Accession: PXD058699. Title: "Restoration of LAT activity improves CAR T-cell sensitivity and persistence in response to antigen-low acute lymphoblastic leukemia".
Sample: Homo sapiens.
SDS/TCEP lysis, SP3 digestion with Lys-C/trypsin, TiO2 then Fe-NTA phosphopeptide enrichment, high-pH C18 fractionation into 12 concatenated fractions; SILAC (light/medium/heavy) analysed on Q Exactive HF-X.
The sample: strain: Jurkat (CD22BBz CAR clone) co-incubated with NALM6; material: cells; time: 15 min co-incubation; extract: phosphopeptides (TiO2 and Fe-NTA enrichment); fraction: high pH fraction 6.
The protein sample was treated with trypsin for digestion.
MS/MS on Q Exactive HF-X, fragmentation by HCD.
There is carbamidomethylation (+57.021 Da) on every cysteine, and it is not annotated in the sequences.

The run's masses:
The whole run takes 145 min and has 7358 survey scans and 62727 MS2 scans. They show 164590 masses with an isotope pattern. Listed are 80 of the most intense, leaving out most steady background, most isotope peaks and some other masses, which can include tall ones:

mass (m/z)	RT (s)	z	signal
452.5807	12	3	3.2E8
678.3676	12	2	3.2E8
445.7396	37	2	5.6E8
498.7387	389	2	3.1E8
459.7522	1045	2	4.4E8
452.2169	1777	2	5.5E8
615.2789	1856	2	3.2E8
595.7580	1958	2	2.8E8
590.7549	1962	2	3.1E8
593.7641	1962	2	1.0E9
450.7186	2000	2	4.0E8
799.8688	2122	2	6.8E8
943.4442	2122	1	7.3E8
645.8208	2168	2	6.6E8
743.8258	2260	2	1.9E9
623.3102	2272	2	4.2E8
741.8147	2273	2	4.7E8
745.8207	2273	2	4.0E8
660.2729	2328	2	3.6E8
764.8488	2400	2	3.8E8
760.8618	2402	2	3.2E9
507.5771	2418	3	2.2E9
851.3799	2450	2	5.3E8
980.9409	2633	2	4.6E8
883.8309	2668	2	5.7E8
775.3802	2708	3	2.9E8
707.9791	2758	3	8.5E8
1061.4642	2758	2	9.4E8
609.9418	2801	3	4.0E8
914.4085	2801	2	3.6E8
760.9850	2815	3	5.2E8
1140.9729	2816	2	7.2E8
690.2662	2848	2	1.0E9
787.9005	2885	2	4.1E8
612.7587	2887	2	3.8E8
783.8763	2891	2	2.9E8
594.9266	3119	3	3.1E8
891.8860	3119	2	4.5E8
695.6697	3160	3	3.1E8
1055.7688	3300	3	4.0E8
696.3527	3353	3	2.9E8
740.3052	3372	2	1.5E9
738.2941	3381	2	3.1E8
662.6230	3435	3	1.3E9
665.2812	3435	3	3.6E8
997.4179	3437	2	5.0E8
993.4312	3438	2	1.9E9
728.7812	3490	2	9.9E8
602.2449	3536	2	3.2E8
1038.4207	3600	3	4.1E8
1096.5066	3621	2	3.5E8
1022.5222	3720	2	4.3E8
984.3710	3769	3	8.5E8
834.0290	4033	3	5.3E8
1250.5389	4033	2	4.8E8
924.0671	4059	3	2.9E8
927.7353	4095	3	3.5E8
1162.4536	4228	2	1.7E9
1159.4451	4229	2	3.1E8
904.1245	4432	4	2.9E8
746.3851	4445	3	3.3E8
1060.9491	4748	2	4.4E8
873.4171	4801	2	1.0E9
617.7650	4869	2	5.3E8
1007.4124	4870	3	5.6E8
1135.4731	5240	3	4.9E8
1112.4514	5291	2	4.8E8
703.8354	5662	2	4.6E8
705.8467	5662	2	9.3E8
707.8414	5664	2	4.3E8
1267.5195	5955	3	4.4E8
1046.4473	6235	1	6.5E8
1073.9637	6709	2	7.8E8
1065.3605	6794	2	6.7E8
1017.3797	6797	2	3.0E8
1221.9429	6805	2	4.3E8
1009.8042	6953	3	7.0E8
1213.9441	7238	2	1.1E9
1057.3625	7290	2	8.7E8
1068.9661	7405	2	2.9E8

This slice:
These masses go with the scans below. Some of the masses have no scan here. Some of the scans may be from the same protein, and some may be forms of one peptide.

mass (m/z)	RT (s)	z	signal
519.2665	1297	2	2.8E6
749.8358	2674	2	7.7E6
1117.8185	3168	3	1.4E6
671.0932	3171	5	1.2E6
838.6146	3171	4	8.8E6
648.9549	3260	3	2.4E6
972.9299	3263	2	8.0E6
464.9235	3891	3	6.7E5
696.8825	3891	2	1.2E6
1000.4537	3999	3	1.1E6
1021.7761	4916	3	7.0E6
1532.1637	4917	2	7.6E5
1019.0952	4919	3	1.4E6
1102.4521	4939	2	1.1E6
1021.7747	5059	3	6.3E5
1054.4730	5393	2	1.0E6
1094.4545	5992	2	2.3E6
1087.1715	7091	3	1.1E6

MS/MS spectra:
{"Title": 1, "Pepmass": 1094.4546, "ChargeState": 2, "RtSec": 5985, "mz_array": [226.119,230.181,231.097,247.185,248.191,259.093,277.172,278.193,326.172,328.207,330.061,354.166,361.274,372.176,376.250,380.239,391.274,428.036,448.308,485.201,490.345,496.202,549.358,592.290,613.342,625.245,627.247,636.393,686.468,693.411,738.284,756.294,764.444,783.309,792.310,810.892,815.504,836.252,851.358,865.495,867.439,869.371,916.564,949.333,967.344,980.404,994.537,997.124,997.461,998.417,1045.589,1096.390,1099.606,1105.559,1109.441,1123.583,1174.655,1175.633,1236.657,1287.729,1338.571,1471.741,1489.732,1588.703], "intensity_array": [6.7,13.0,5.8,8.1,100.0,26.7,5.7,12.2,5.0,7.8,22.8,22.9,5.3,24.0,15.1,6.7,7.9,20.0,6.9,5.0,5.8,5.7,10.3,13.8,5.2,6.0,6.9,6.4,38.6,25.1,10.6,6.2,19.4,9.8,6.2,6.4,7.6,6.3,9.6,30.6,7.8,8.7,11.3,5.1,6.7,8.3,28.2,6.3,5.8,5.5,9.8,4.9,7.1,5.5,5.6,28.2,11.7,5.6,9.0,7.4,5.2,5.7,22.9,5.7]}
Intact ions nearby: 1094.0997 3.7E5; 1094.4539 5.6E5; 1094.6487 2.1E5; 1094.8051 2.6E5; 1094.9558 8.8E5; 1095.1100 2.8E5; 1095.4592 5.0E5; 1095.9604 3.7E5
Rank 1: EELMS(ph)S(ph)DLEETAGSTSIPK(+4) (secure, 99%)
Protein: Nucleolar protein 56 (NOP56, O00567)
Matched peaks: 248.191 -> y2, 865.495 -> y9, 1123.583 -> y11, 994.537 -> y10, 259.093 -> b2, 693.411 -> y7, 372.176 -> b3, 354.166 -> b3-H2O, 764.444 -> y8, 230.181 -> y2-H2O, 549.358 -> y5, 1236.657 -> y12, 448.308 -> y4, 967.344 -> b8-H3PO4, 636.393 -> y6, 231.097 -> a2, 1105.559 -> y11-H2O, 361.274 -> y3, 485.201 -> b4-H2O, 1096.390 -> b9-H3PO4

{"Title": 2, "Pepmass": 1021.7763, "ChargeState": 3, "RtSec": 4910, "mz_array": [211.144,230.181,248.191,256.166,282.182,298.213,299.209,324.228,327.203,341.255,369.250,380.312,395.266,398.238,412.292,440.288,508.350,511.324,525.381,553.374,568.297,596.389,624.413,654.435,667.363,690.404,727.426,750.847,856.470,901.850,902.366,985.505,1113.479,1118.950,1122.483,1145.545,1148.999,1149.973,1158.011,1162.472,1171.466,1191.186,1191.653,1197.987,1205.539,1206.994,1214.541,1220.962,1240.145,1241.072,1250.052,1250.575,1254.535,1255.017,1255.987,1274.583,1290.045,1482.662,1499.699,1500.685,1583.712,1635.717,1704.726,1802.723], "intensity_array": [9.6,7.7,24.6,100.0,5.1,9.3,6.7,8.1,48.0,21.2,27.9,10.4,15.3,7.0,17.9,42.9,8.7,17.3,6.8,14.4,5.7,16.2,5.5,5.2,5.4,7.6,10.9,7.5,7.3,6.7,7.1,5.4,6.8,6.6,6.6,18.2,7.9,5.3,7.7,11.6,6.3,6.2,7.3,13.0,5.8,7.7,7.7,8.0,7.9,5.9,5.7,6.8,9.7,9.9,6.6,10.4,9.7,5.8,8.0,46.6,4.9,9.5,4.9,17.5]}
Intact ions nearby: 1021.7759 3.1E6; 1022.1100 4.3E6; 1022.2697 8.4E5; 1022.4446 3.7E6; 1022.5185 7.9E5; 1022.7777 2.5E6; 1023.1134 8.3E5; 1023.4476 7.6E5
Rank 1: LAALALASSENS(ph)SST(ph)PEECEEMSEK(+4)PK(+4) (outside chance, 15%) / LAALALASSENSS(ph)ST(ph)PEECEEMSEK(+4)PK(+4) (outside chance, 15%) / LAALALASS(ph)ENSSST(ph)PEECEEMSEK(+4)PK(+4) (outside chance, 10%) / LAALALAS(ph)SENSSST(ph)PEECEEMSEK(+4)PK(+4) (outside chance, 10%)
Protein: Nucleolar protein 56 (NOP56, O00567), if the peptide is right
Matched peaks, assuming the first: 256.166 -> b3, 327.203 -> int AALA, 1500.685 -> y12, 440.288 -> b5, 369.250 -> b4, 248.191 -> y2, 341.255 -> a4, 1145.545 -> y9, 412.292 -> a5, 596.389 -> y5, 553.374 -> b6, 727.426 -> y6, 1274.583 -> y10, 380.312 -> y3, 298.213 -> int LAL, 1206.994 -> y21-H3PO4++, 230.181 -> y2-H2O, 750.847 -> y12++, 856.470 -> y7, 1255.987 -> y21++, 1171.466 -> y20-H3PO4++, 1482.662 -> y12-H2O, 624.413 -> b7, 985.505 -> y8, 1583.712 -> y13-H3PO4

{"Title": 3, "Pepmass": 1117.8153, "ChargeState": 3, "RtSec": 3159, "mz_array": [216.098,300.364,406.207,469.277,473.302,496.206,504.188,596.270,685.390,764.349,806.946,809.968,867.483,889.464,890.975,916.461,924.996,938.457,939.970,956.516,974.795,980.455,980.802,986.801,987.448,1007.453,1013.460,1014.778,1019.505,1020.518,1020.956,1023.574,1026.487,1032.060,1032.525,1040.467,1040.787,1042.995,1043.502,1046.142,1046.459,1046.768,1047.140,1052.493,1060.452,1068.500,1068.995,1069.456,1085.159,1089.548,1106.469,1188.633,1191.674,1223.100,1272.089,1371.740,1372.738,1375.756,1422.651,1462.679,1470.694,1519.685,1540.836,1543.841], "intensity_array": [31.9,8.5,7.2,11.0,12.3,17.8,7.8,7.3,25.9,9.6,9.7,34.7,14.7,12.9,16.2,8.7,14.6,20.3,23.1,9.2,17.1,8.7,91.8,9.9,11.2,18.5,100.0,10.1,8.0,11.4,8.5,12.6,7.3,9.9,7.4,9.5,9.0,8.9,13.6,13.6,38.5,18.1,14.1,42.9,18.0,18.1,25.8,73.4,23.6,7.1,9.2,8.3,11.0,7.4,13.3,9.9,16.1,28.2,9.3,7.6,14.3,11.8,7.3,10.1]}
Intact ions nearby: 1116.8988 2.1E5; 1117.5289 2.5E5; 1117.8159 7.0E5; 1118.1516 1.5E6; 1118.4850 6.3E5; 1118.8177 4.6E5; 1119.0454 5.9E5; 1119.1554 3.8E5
Rank 1: SQPPGEDS(ph)DT(ph)DVDDDSR(+6)PPGR(+6)PAEVHLER(+6) (probable, 90%)
Protein: Mediator of DNA damage checkpoint protein 1 (MDC1, Q14676)
Matched peaks: 809.968 -> y14++, 216.098 -> b2, 685.390 -> y12++, 1085.159 -> parent-H3PO4+++, 867.483 -> y15++, 924.996 -> y16++, 1272.089 -> y22-H3PO4++, 1519.685 -> y27-H3PO4++, 1032.060 -> y18++, 1422.651 -> y25-H3PO4++, 956.516 -> y8, 596.270 -> b6, 1089.548 -> y19++

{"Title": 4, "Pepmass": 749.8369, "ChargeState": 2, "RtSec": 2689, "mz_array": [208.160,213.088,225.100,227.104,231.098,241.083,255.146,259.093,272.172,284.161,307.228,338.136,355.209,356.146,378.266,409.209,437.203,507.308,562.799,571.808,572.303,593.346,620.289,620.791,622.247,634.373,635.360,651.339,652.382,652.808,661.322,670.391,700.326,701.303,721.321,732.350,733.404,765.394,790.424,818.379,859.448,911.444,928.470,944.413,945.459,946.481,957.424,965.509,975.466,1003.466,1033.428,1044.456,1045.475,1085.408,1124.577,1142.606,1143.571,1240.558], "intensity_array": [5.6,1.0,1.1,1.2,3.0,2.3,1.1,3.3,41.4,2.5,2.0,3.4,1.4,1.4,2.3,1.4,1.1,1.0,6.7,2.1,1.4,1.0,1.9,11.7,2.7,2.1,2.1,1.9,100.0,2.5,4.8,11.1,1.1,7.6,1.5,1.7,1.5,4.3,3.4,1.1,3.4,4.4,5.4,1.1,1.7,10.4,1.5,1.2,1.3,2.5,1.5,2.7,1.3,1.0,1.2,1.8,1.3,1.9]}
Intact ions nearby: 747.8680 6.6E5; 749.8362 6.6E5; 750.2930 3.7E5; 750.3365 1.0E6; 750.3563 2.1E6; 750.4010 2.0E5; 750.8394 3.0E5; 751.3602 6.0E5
Rank 1: EEPVSS(ph)GPEEAVGK(+4) (probable, 95%)
Protein: Nucleolar protein 56 (NOP56, O00567)
Matched peaks: 620.791 -> y12++, 946.481 -> y10-H3PO4, 208.160 -> y2, 859.448 -> y9-H3PO4, 338.136 -> b3-H2O, 790.424 -> y8, 259.093 -> b2, 231.098 -> a2, 1044.456 -> y10, 284.161 -> int PVS, 378.266 -> y4, 241.083 -> b2-H2O, 571.808 -> y12-H3PO4++, 307.228 -> y3, 1142.606 -> y12-H3PO4, 733.404 -> y7, 957.424 -> y9, 356.146 -> b3, 437.203 -> b4-H2O, 507.308 -> y5

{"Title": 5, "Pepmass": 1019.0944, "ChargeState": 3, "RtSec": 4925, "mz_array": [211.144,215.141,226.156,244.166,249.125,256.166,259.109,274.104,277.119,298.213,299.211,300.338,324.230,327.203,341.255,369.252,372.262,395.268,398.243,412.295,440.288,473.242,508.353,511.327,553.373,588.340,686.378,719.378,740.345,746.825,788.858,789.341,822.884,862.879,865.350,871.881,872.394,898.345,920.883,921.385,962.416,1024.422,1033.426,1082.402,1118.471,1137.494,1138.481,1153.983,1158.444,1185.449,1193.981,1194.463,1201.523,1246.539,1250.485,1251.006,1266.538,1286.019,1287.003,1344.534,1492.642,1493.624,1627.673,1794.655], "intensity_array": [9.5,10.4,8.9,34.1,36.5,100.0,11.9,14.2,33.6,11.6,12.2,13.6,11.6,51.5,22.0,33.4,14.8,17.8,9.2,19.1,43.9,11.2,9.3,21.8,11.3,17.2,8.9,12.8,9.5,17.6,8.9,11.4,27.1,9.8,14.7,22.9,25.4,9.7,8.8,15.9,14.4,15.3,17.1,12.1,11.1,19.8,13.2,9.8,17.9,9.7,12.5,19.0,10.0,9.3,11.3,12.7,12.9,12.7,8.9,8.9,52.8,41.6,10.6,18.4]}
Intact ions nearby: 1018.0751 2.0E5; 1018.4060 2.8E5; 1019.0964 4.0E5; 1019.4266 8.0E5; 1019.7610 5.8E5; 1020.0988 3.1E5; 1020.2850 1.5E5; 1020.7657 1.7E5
Rank 1: LAALALAS(ph)S(ph)ENSSSTPEECEEMSEKPK (outside chance, 10%) / LAALALAS(ph)SENSSST(ph)PEECEEMSEKPK (outside chance, 10%) / LAALALAS(ph)SENSS(ph)STPEECEEMSEKPK (outside chance, 10%) / LAALALAS(ph)SENS(ph)SSTPEECEEMSEKPK (outside chance, 5%)
Protein: Nucleolar protein 56 (NOP56, O00567), if the peptide is right
Matched peaks, assuming the first: 256.166 -> b3, 1492.642 -> y12, 327.203 -> int AALA, 440.288 -> b5, 244.166 -> y2, 369.252 -> b4, 341.255 -> a4, 1137.494 -> y9, 412.295 -> a5, 746.825 -> y12++, 588.340 -> y5, 372.262 -> y3, 1266.538 -> y10, 719.378 -> y6, 298.213 -> int LAL, 553.373 -> b6, 226.156 -> y2-H2O

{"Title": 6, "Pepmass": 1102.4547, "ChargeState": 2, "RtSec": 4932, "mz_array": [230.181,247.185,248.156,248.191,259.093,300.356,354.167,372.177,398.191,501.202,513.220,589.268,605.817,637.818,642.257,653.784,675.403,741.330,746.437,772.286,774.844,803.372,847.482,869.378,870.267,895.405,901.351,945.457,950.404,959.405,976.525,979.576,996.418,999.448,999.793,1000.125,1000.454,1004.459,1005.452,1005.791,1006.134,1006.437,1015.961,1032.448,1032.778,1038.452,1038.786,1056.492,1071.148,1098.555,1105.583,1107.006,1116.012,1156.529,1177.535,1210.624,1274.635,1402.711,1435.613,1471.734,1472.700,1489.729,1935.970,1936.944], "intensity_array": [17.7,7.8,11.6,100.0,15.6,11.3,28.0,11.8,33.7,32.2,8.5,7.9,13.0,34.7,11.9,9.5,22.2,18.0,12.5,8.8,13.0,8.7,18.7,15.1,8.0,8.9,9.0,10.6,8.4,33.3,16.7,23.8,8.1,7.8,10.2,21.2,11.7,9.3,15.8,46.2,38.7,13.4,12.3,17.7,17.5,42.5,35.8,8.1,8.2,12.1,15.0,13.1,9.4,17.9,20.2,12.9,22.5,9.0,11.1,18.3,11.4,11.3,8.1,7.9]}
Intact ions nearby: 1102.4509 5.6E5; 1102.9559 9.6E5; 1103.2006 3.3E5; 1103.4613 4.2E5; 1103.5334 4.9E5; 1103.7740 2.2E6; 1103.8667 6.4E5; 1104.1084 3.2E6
Rank 1: EELM(ox)S(ph)SDLEETAGSTS(ph)IPK(+4) (outside chance, 20%) / EELM(ox)SS(ph)DLEETAGSTS(ph)IPK(+4) (outside chance, 15%) / EELM(ox)S(ph)SDLEETAGS(ph)TSIPK(+4) (outside chance, 15%) / EELM(ox)SS(ph)DLEETAGS(ph)TSIPK(+4) (outside chance, 15%)
Protein: Nucleolar protein 56 (NOP56, O00567), if the peptide is right
Matched peaks, assuming the first: 248.191 -> y2, 501.202 -> b4-H2O, 354.167 -> b3-H2O, 675.403 -> y7-H3PO4, 847.482 -> y9-H3PO4, 230.181 -> y2-H2O, 976.525 -> y10-H3PO4, 259.093 -> b2, 1105.583 -> y11-H3PO4, 746.437 -> y8-H3PO4, 372.177 -> b3, 945.457 -> y9, 1056.492 -> y10-H2O, 870.267 -> b7-H2O

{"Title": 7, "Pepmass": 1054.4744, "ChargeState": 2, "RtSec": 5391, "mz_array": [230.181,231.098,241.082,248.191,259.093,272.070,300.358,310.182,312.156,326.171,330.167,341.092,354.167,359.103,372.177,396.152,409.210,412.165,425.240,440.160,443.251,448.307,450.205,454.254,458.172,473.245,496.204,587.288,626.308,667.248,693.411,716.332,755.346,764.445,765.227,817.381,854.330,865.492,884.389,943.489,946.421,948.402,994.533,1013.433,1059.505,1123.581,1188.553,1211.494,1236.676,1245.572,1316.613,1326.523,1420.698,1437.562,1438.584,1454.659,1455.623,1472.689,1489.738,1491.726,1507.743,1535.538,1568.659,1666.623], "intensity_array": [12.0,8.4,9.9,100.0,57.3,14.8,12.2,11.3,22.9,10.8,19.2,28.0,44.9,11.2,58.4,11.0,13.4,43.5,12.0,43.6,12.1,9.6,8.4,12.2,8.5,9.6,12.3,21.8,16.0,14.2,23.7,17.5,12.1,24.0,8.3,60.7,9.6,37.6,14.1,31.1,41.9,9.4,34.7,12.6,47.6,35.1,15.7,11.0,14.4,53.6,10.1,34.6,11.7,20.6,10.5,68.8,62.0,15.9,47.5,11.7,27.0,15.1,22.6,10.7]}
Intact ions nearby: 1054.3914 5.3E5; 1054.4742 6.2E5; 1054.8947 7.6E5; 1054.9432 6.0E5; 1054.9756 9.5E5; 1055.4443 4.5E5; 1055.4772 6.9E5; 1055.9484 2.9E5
Compared with scan 1, this peptide measures about 79.96 Da lighter. Recurring here: that scan's y2, y4, y7, y8, y9, y10, y11 and y12.
Rank 1: EELMS(ph)SDLEETAGSTSIPK(+4) (favoured, 65%) / EELMSS(ph)DLEETAGSTSIPK(+4) (outside chance, 35%)
Protein: Nucleolar protein 56 (NOP56, O00567)
Matched peaks, assuming the first: 248.191 -> y2, 372.177 -> b3, 259.093 -> b2, 354.167 -> b3-H2O, 865.492 -> y9, 1123.581 -> y11, 994.533 -> y10, 1507.743 -> y15-H3PO4, 764.445 -> y8, 693.411 -> y7, 1236.676 -> y12, 230.181 -> y2-H2O, 1420.698 -> y14-H2O, 241.082 -> b2-H2O, 448.307 -> y4, 231.098 -> a2

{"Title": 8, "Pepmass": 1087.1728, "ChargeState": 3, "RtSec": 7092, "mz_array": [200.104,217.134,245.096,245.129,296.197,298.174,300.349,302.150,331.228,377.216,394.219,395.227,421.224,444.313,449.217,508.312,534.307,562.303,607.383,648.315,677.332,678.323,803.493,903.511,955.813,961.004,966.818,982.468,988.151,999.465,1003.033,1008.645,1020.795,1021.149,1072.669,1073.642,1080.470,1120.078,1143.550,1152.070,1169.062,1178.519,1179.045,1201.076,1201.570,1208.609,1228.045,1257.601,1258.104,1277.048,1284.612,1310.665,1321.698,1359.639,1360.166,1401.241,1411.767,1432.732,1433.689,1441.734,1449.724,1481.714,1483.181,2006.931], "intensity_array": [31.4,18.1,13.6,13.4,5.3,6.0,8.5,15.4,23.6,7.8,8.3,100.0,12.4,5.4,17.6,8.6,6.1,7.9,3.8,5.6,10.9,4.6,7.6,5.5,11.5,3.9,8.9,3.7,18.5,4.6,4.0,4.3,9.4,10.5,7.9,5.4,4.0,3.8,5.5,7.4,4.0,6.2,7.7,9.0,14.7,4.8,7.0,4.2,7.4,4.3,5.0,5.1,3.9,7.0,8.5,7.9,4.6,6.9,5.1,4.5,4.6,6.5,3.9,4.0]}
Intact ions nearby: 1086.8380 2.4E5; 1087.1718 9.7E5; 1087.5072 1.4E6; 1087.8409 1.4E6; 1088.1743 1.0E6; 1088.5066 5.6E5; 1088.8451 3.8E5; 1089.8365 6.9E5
Rank 1: AQPFGFIDS(ph)DTDAEEER(+6)IPAT(ph)PVVIPM(ox)K(+4) (uncertain, 40%) / AQPFGFIDS(ph)DT(ph)DAEEER(+6)IPATPVVIPM(ox)K(+4) (outside chance, 35%) / AQPFGFIDSDT(ph)DAEEER(+6)IPAT(ph)PVVIPM(ox)K(+4) (outside chance, 15%)
Protein: Mediator of DNA damage checkpoint protein 1 (MDC1, Q14676)
Matched peaks, assuming the first: 395.227 -> y3, 200.104 -> b2, 331.228 -> y3-CH4SO, 449.217 -> int PFGF, 302.150 -> int PFG, 1201.570 -> y21-H3PO4++ 13C, 677.332 -> int PFGFID, 1201.076 -> y21-H3PO4++, 508.312 -> y4, 562.303 -> int PFGFI, 377.216 -> y3-H2O, 803.493 -> y7, 1258.104 -> y22-H3PO4++ 13C, 1481.714 -> y26-H3PO4++, 298.174 -> y2, 648.315 -> b6, 1143.550 -> y20-H3PO4++, 444.313 -> y4-CH4SO, 296.197 -> int PVV, 1257.601 -> y22-H3PO4++, 607.383 -> y5

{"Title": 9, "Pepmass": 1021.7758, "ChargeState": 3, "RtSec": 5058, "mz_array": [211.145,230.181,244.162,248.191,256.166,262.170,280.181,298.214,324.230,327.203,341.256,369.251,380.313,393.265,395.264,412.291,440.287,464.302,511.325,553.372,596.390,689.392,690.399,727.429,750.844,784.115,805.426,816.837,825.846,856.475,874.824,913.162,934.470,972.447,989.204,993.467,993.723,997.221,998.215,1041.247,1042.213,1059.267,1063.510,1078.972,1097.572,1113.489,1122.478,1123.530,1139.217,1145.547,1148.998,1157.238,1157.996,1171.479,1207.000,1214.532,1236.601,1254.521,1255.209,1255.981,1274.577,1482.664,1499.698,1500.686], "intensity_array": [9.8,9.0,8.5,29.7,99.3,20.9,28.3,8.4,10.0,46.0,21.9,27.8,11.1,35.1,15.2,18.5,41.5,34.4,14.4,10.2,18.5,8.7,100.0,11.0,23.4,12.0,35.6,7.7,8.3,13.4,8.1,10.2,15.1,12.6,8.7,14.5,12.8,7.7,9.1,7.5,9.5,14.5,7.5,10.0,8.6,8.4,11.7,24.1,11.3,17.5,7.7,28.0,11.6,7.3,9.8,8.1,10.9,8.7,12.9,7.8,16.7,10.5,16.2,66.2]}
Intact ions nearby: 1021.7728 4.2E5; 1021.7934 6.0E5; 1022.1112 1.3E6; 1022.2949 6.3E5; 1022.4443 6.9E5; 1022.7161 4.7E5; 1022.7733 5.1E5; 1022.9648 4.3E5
Rank 1: LAALALAS(ph)SENSSST(ph)PEECEEMSEK(+4)PK(+4) (outside chance, 10%) / LAALALAS(ph)SENSS(ph)STPEECEEMSEK(+4)PK(+4) (outside chance, 10%) / LAALALAS(ph)S(ph)ENSSSTPEECEEMSEK(+4)PK(+4) (outside chance, 10%) / LAALALAS(ph)SENS(ph)SSTPEECEEMSEK(+4)PK(+4) (outside chance, 10%)
Protein: Nucleolar protein 56 (NOP56, O00567), if the peptide is right
Matched peaks, assuming the first: 256.166 -> b3, 1500.686 -> y12, 327.203 -> int AALA, 440.287 -> b5, 248.191 -> y2, 369.251 -> b4, 750.844 -> y12++, 341.256 -> a4, 596.390 -> y5, 412.291 -> a5, 1145.547 -> y9, 1274.577 -> y10, 856.475 -> y7, 380.313 -> y3, 727.429 -> y6, 1482.664 -> y12-H2O, 553.372 -> b6, 1207.000 -> y21-H3PO4++, 230.181 -> y2-H2O, 298.214 -> int LAL, 1255.981 -> y21++, 1171.479 -> y20-H3PO4++

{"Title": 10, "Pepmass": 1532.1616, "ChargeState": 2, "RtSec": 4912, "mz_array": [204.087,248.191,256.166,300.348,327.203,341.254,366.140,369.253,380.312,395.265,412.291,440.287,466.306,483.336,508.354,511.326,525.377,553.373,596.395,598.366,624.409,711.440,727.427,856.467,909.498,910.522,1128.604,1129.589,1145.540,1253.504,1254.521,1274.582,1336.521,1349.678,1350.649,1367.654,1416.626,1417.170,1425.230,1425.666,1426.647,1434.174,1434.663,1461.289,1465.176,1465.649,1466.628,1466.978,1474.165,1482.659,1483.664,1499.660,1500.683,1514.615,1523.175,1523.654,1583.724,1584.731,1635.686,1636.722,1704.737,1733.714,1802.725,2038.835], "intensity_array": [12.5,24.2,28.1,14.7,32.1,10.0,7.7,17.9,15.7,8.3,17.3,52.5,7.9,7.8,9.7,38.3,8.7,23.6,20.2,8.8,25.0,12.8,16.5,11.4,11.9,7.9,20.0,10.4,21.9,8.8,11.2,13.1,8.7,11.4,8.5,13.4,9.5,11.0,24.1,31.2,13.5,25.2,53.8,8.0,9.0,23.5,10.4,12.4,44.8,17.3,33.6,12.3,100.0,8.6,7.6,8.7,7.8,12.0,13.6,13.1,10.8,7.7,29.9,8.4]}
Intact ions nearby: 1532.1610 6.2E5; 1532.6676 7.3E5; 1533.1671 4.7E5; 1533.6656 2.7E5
Rank 1: LAALALASSENSS(ph)ST(ph)PEECEEMSEK(+4)PK(+4) (outside chance, 25%) / LAALALASSENS(ph)SST(ph)PEECEEMSEK(+4)PK(+4) (outside chance, 25%) / LAALALASSENSSS(ph)T(ph)PEECEEMSEK(+4)PK(+4) (outside chance, 25%) / LAALALASS(ph)ENSSST(ph)PEECEEMSEK(+4)PK(+4) (outside chance, 10%)
Protein: Nucleolar protein 56 (NOP56, O00567)
Matched peaks, assuming the first: 1500.683 -> y12, 440.287 -> b5, 1483.664 -> y12-NH3, 327.203 -> int AALA, 256.166 -> b3, 624.409 -> b7, 248.191 -> y2, 553.373 -> b6, 1465.649 -> b15-H3PO4, 1145.540 -> y9, 596.395 -> y5, 1128.604 -> b12, 369.253 -> b4, 412.291 -> a5, 1482.659 -> y12-H2O, 727.427 -> y6, 380.312 -> y3, 1426.647 -> y26-H3PO4++, 1274.582 -> y10, 711.440 -> b8, 1584.731 -> y13-H3PO4 13C, 909.498 -> b10-H2O, 856.467 -> y7, 1466.628 -> y26-H2O++, 341.254 -> a4, 525.377 -> a6, 1523.654 -> parent-NH3++, 2038.835 -> y17-H3PO4, 1583.724 -> y13-H3PO4

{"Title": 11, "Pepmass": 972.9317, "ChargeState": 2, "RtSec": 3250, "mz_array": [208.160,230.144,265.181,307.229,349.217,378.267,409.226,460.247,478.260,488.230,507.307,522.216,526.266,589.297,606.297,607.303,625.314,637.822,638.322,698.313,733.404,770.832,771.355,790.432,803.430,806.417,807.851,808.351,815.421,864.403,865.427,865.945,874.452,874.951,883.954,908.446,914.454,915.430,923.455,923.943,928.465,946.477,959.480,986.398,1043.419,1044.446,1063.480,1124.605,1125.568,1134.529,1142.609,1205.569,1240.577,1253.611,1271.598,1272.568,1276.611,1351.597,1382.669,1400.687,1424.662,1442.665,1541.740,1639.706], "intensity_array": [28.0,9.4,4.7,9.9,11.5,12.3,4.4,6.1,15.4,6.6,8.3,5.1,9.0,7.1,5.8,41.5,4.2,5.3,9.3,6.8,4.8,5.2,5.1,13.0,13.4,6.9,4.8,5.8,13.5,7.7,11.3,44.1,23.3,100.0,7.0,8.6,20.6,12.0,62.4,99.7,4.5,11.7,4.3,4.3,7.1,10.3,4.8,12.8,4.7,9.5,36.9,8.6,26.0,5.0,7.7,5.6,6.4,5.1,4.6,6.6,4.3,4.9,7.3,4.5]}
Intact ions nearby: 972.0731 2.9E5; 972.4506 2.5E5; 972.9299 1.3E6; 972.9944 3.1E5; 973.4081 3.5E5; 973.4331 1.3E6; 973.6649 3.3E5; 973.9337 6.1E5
Against scan 4, this peptide measures about 446.19 Da heavier. Shared peaks include that scan's y2, y3, y4, y5, y7, y8 and y10.
Rank 1: FS(ph)K(+4)EEPVSS(ph)GPEEAVGK(+4) (uncertain, 55%) / FS(ph)K(+4)EEPVS(ph)SGPEEAVGK(+4) (uncertain, 40%)
Protein: Nucleolar protein 56 (NOP56, O00567)
Matched peaks, assuming the first: 923.943 -> parent-H3PO4++, 607.303 -> b5-H3PO4, 1142.609 -> y12-H3PO4, 208.160 -> y2, 1240.577 -> y12, 478.260 -> b4-H3PO4, 803.430 -> b7-H3PO4, 790.432 -> y8, 378.267 -> y4, 946.477 -> y10-H3PO4, 349.217 -> b3-H3PO4, 1044.446 -> y10, 307.229 -> y3, 507.307 -> y5, 1400.687 -> y14-H3PO4, 770.832 -> b14-H3PO4++, 1351.597 -> y13-H2O, 733.404 -> y7, 1639.706 -> b15-H3PO4

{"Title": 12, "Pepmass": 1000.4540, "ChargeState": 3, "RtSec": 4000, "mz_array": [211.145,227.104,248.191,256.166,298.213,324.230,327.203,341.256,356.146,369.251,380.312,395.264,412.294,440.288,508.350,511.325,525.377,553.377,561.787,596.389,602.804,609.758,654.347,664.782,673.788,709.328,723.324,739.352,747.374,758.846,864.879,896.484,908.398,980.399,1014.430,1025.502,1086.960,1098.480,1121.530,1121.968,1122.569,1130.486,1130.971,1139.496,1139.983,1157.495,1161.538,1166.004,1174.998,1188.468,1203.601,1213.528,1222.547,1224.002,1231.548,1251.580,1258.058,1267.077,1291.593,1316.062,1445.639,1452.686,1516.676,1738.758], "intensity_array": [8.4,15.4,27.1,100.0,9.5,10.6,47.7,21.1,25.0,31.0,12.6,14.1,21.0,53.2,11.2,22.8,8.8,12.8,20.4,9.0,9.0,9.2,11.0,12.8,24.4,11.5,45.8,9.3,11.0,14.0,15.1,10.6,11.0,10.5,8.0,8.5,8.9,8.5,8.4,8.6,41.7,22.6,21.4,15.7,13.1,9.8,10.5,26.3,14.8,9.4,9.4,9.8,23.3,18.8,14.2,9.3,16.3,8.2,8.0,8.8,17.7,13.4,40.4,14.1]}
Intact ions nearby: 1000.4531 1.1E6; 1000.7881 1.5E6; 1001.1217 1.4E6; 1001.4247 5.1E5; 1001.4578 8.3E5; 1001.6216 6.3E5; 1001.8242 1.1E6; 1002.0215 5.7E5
Rank 1: LAALALASS(ph)ENSSSTPEECEEM(ox)SEK(+4)PK(+4) (outside chance, 25%) / LAALALAS(ph)SENSSSTPEECEEM(ox)SEK(+4)PK(+4) (outside chance, 20%) / LAALALASSENSSST(ph)PEECEEM(ox)SEK(+4)PK(+4) (outside chance, 15%) / LAALALASSENSS(ph)STPEECEEM(ox)SEK(+4)PK(+4) (outside chance, 10%)
Protein: Nucleolar protein 56 (NOP56, O00567), if the peptide is right
Matched peaks, assuming the first: 256.166 -> b3, 440.288 -> b5, 327.203 -> int AALA, 1516.676 -> y12, 369.251 -> b4, 248.191 -> y2, 356.146 -> int PEE, 341.256 -> a4, 412.294 -> a5, 1224.002 -> y21++, 1139.496 -> y20-H3PO4++, 1174.998 -> y21-H3PO4++, 1231.548 -> y22-H3PO4++, 758.846 -> y12++, 1452.686 -> y12-CH4SO, 553.377 -> b6, 380.312 -> y3, 1161.538 -> y9, 298.213 -> int LAL, 1188.468 -> y20++, 596.389 -> y5, 525.377 -> a6, 1316.062 -> y23++, 1121.530 -> b11, 1267.077 -> y23-H3PO4++

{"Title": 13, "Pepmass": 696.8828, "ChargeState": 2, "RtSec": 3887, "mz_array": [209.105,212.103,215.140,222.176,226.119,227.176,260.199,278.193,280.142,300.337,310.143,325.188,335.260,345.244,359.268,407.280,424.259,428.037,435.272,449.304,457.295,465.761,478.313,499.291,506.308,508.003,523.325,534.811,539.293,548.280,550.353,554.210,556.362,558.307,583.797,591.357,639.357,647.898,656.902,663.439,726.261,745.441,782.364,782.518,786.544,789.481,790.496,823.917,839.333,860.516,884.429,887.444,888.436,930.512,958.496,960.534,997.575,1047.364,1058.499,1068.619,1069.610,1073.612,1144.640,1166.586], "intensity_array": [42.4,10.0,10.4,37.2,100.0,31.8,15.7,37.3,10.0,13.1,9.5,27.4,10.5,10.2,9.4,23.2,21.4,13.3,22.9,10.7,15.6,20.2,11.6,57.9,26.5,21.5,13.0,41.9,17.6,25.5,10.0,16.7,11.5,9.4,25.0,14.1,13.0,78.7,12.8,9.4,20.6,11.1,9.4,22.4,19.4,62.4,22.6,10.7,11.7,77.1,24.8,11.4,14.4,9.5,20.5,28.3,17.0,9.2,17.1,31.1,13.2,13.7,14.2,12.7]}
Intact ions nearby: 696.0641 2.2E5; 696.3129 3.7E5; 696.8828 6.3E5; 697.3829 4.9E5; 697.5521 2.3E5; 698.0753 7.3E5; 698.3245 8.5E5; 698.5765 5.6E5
Rank 1: LIAHAGS(ph)LTNLAK(+4) (secure, 99%)
Protein: Nucleolar protein 56 (NOP56, O00567)
Matched peaks: 647.898 -> parent-H3PO4++, 860.516 -> y9-H3PO4, 789.481 -> y8-H3PO4, 499.291 -> y10-H3PO4++, 209.105 -> int AH, 534.811 -> y11-H3PO4++, 222.176 -> y2, 227.176 -> b2, 1068.619 -> y11-H3PO4, 960.534 -> b10-H3PO4, 506.308 -> b5, 548.280 -> y10++, 583.797 -> y11++, 407.280 -> a4, 435.272 -> b4, 958.496 -> y9, 1058.499 -> b10, 997.575 -> y10-H3PO4, 1144.640 -> b12-H3PO4, 591.357 -> y12-H3PO4++, 1073.612 -> b11-H3PO4, 1166.586 -> y11, 478.313 -> a5, 887.444 -> y8, 745.441 -> b8-H3PO4, 449.304 -> y4, 335.260 -> y3, 215.140 -> int LT, 280.142 -> int AHA, 550.353 -> y5, 663.439 -> y6

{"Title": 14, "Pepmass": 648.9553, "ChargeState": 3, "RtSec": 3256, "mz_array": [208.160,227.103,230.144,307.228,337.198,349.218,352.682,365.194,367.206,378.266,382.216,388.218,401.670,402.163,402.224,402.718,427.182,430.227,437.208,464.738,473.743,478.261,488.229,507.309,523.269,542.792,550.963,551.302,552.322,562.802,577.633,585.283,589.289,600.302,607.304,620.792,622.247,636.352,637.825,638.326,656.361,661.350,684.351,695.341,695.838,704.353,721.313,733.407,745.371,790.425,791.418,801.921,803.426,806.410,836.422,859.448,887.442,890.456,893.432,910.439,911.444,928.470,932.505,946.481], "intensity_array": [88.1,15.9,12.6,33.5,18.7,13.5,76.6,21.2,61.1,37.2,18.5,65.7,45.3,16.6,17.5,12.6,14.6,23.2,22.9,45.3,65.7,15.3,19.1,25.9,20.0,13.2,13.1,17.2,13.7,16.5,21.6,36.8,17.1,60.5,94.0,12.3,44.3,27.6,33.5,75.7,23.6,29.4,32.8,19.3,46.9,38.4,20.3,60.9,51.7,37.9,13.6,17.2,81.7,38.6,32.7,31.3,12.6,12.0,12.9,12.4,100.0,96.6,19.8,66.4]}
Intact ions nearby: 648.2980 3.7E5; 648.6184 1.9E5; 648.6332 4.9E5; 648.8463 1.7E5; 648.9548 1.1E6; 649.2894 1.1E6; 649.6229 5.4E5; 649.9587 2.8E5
Compared with scan 4, the neutral mass is about 446.18 Da heavier. The peaks in common include that scan's y2, y3, y4, y5, y7, y8 and y12++.
Rank 1: FS(ph)K(+4)EEPVSS(ph)GPEEAVGK(+4) (secure, 98%)
Protein: Nucleolar protein 56 (NOP56, O00567)
Matched peaks: 607.304 -> b5-H3PO4, 208.160 -> y2, 803.426 -> b7-H3PO4, 352.682 -> b6-H3PO4++, 946.481 -> y10-H3PO4, 473.743 -> y10-H3PO4++, 367.206 -> y7++, 733.407 -> y7, 401.670 -> b6++, 704.353 -> b6-H3PO4, 790.425 -> y8, 378.266 -> y4, 307.228 -> y3, 859.448 -> y9-H3PO4, 636.352 -> y6, 507.309 -> y5, 430.227 -> y9-H3PO4++, 227.103 -> int EP, 478.261 -> b4-H3PO4, 427.182 -> int PEEA, 349.218 -> b3-H3PO4, 620.792 -> y12++, 890.456 -> b8-H3PO4

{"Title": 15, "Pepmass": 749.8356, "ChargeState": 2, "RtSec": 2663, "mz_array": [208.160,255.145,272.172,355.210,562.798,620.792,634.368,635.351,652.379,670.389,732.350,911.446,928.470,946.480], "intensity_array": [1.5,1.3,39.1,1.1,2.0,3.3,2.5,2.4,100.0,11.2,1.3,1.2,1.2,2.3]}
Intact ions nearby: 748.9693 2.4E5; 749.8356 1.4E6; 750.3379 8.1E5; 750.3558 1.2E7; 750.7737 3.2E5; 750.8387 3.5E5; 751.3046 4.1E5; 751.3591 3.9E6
Rank 1: EEPVS(ph)SGPEEAVGK(+4) (outside chance, 30%) / EEPVSS(ph)GPEEAVGK(+4) (outside chance, 30%)
Protein: Nucleolar protein 56 (NOP56, O00567), if the peptide is right
Matched peaks, assuming the first: 620.792 -> y12++, 946.480 -> y10-H3PO4, 208.160 -> y2

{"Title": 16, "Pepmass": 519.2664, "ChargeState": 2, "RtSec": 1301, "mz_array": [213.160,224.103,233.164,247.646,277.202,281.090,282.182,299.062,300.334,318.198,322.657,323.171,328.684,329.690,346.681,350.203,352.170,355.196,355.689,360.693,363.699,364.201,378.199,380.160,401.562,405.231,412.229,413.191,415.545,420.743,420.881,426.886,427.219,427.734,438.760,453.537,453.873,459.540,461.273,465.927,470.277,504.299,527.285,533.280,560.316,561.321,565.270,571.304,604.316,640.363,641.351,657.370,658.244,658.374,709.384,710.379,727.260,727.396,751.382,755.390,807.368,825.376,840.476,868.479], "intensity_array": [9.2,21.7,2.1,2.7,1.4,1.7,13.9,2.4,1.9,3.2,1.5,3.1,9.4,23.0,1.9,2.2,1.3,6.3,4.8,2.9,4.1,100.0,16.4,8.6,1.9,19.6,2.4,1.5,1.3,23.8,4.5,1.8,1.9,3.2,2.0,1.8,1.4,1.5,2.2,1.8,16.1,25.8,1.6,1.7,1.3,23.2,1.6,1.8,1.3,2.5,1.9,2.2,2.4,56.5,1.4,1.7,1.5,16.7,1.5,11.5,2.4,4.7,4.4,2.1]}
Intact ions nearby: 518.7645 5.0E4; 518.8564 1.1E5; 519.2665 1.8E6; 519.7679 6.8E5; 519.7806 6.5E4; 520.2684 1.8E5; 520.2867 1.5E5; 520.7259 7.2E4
Rank 1: VLS(ph)PGVSHR(+6) (secure, 99%)
Protein: Mediator of DNA damage checkpoint protein 1 (MDC1, Q14676)
Matched peaks: 364.201 -> y7-H3PO4++, 658.374 -> y6, 504.299 -> y4, 420.743 -> y8-H3PO4++, 561.321 -> y5, 329.690 -> y6++, 405.231 -> y3, 727.396 -> y7-H3PO4, 470.277 -> parent-H3PO4++, 282.182 -> b3-H3PO4, 213.160 -> b2, 380.160 -> b3, 825.376 -> y7, 840.476 -> y8-H3PO4, 318.198 -> y2, 640.363 -> y6-H2O, 807.368 -> y7-H2O, 641.351 -> y6-NH3, 281.090 -> int LS(ph), 413.191 -> y7++

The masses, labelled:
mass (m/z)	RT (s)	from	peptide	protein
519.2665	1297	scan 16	VLS(ph)PGVSHR(+6)	MDC1
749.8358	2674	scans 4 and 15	EEPVSS(ph)GPEEAVGK(+4)	NOP56
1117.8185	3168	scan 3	SQPPGEDS(ph)DT(ph)DVDDDSR(+6)PPGR(+6)PAEVHLER(+6)	MDC1
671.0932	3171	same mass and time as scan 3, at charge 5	SQPPGEDS(ph)DT(ph)DVDDDSR(+6)PPGR(+6)PAEVHLER(+6)	MDC1
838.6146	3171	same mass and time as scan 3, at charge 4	SQPPGEDS(ph)DT(ph)DVDDDSR(+6)PPGR(+6)PAEVHLER(+6)	MDC1
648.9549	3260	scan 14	FS(ph)K(+4)EEPVSS(ph)GPEEAVGK(+4)	NOP56
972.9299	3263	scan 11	FS(ph)K(+4)EEPVSS(ph)GPEEAVGK(+4) (site uncertain)	NOP56
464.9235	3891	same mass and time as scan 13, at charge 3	LIAHAGS(ph)LTNLAK(+4)	NOP56
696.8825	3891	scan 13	LIAHAGS(ph)LTNLAK(+4)	NOP56
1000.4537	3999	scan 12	LAALALASS(ph)ENSSSTPEECEEM(ox)SEK(+4)PK(+4) (only a guess)	NOP56, if the peptide is right
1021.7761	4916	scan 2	LAALALASSENS(ph)SST(ph)PEECEEMSEK(+4)PK(+4) (only a guess)	NOP56, if the peptide is right
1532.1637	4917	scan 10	LAALALASSENSS(ph)ST(ph)PEECEEMSEK(+4)PK(+4) (site uncertain)	NOP56
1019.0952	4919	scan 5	LAALALAS(ph)S(ph)ENSSSTPEECEEMSEKPK (only a guess)	NOP56, if the peptide is right
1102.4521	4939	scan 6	EELM(ox)S(ph)SDLEETAGSTS(ph)IPK(+4) (only a guess)	NOP56, if the peptide is right
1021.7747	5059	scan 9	LAALALAS(ph)SENSSST(ph)PEECEEMSEK(+4)PK(+4) (only a guess)	NOP56, if the peptide is right
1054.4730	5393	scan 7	EELMS(ph)SDLEETAGSTSIPK(+4) (site uncertain)	NOP56
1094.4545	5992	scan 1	EELMS(ph)S(ph)DLEETAGSTSIPK(+4)	NOP56
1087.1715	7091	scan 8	AQPFGFIDS(ph)DTDAEEER(+6)IPAT(ph)PVVIPM(ox)K(+4) (site uncertain)	MDC1

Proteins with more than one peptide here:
- Scans 1, 4, 7, 10, 11, 13 and 14: 5 peptides of Nucleolar protein 56 (NOP56, O00567). These scans cover residues 308-320, 454-480, 515-533 and 562-578 of its 594 residues. Scans 2, 5, 6, 9, 12 and 15 may belong here too.
- Scans 3, 8 and 16: 3 peptides of Mediator of DNA damage checkpoint protein 1 (MDC1, Q14676). These scans cover residues 106-114 and 292-348 of its 2089 residues.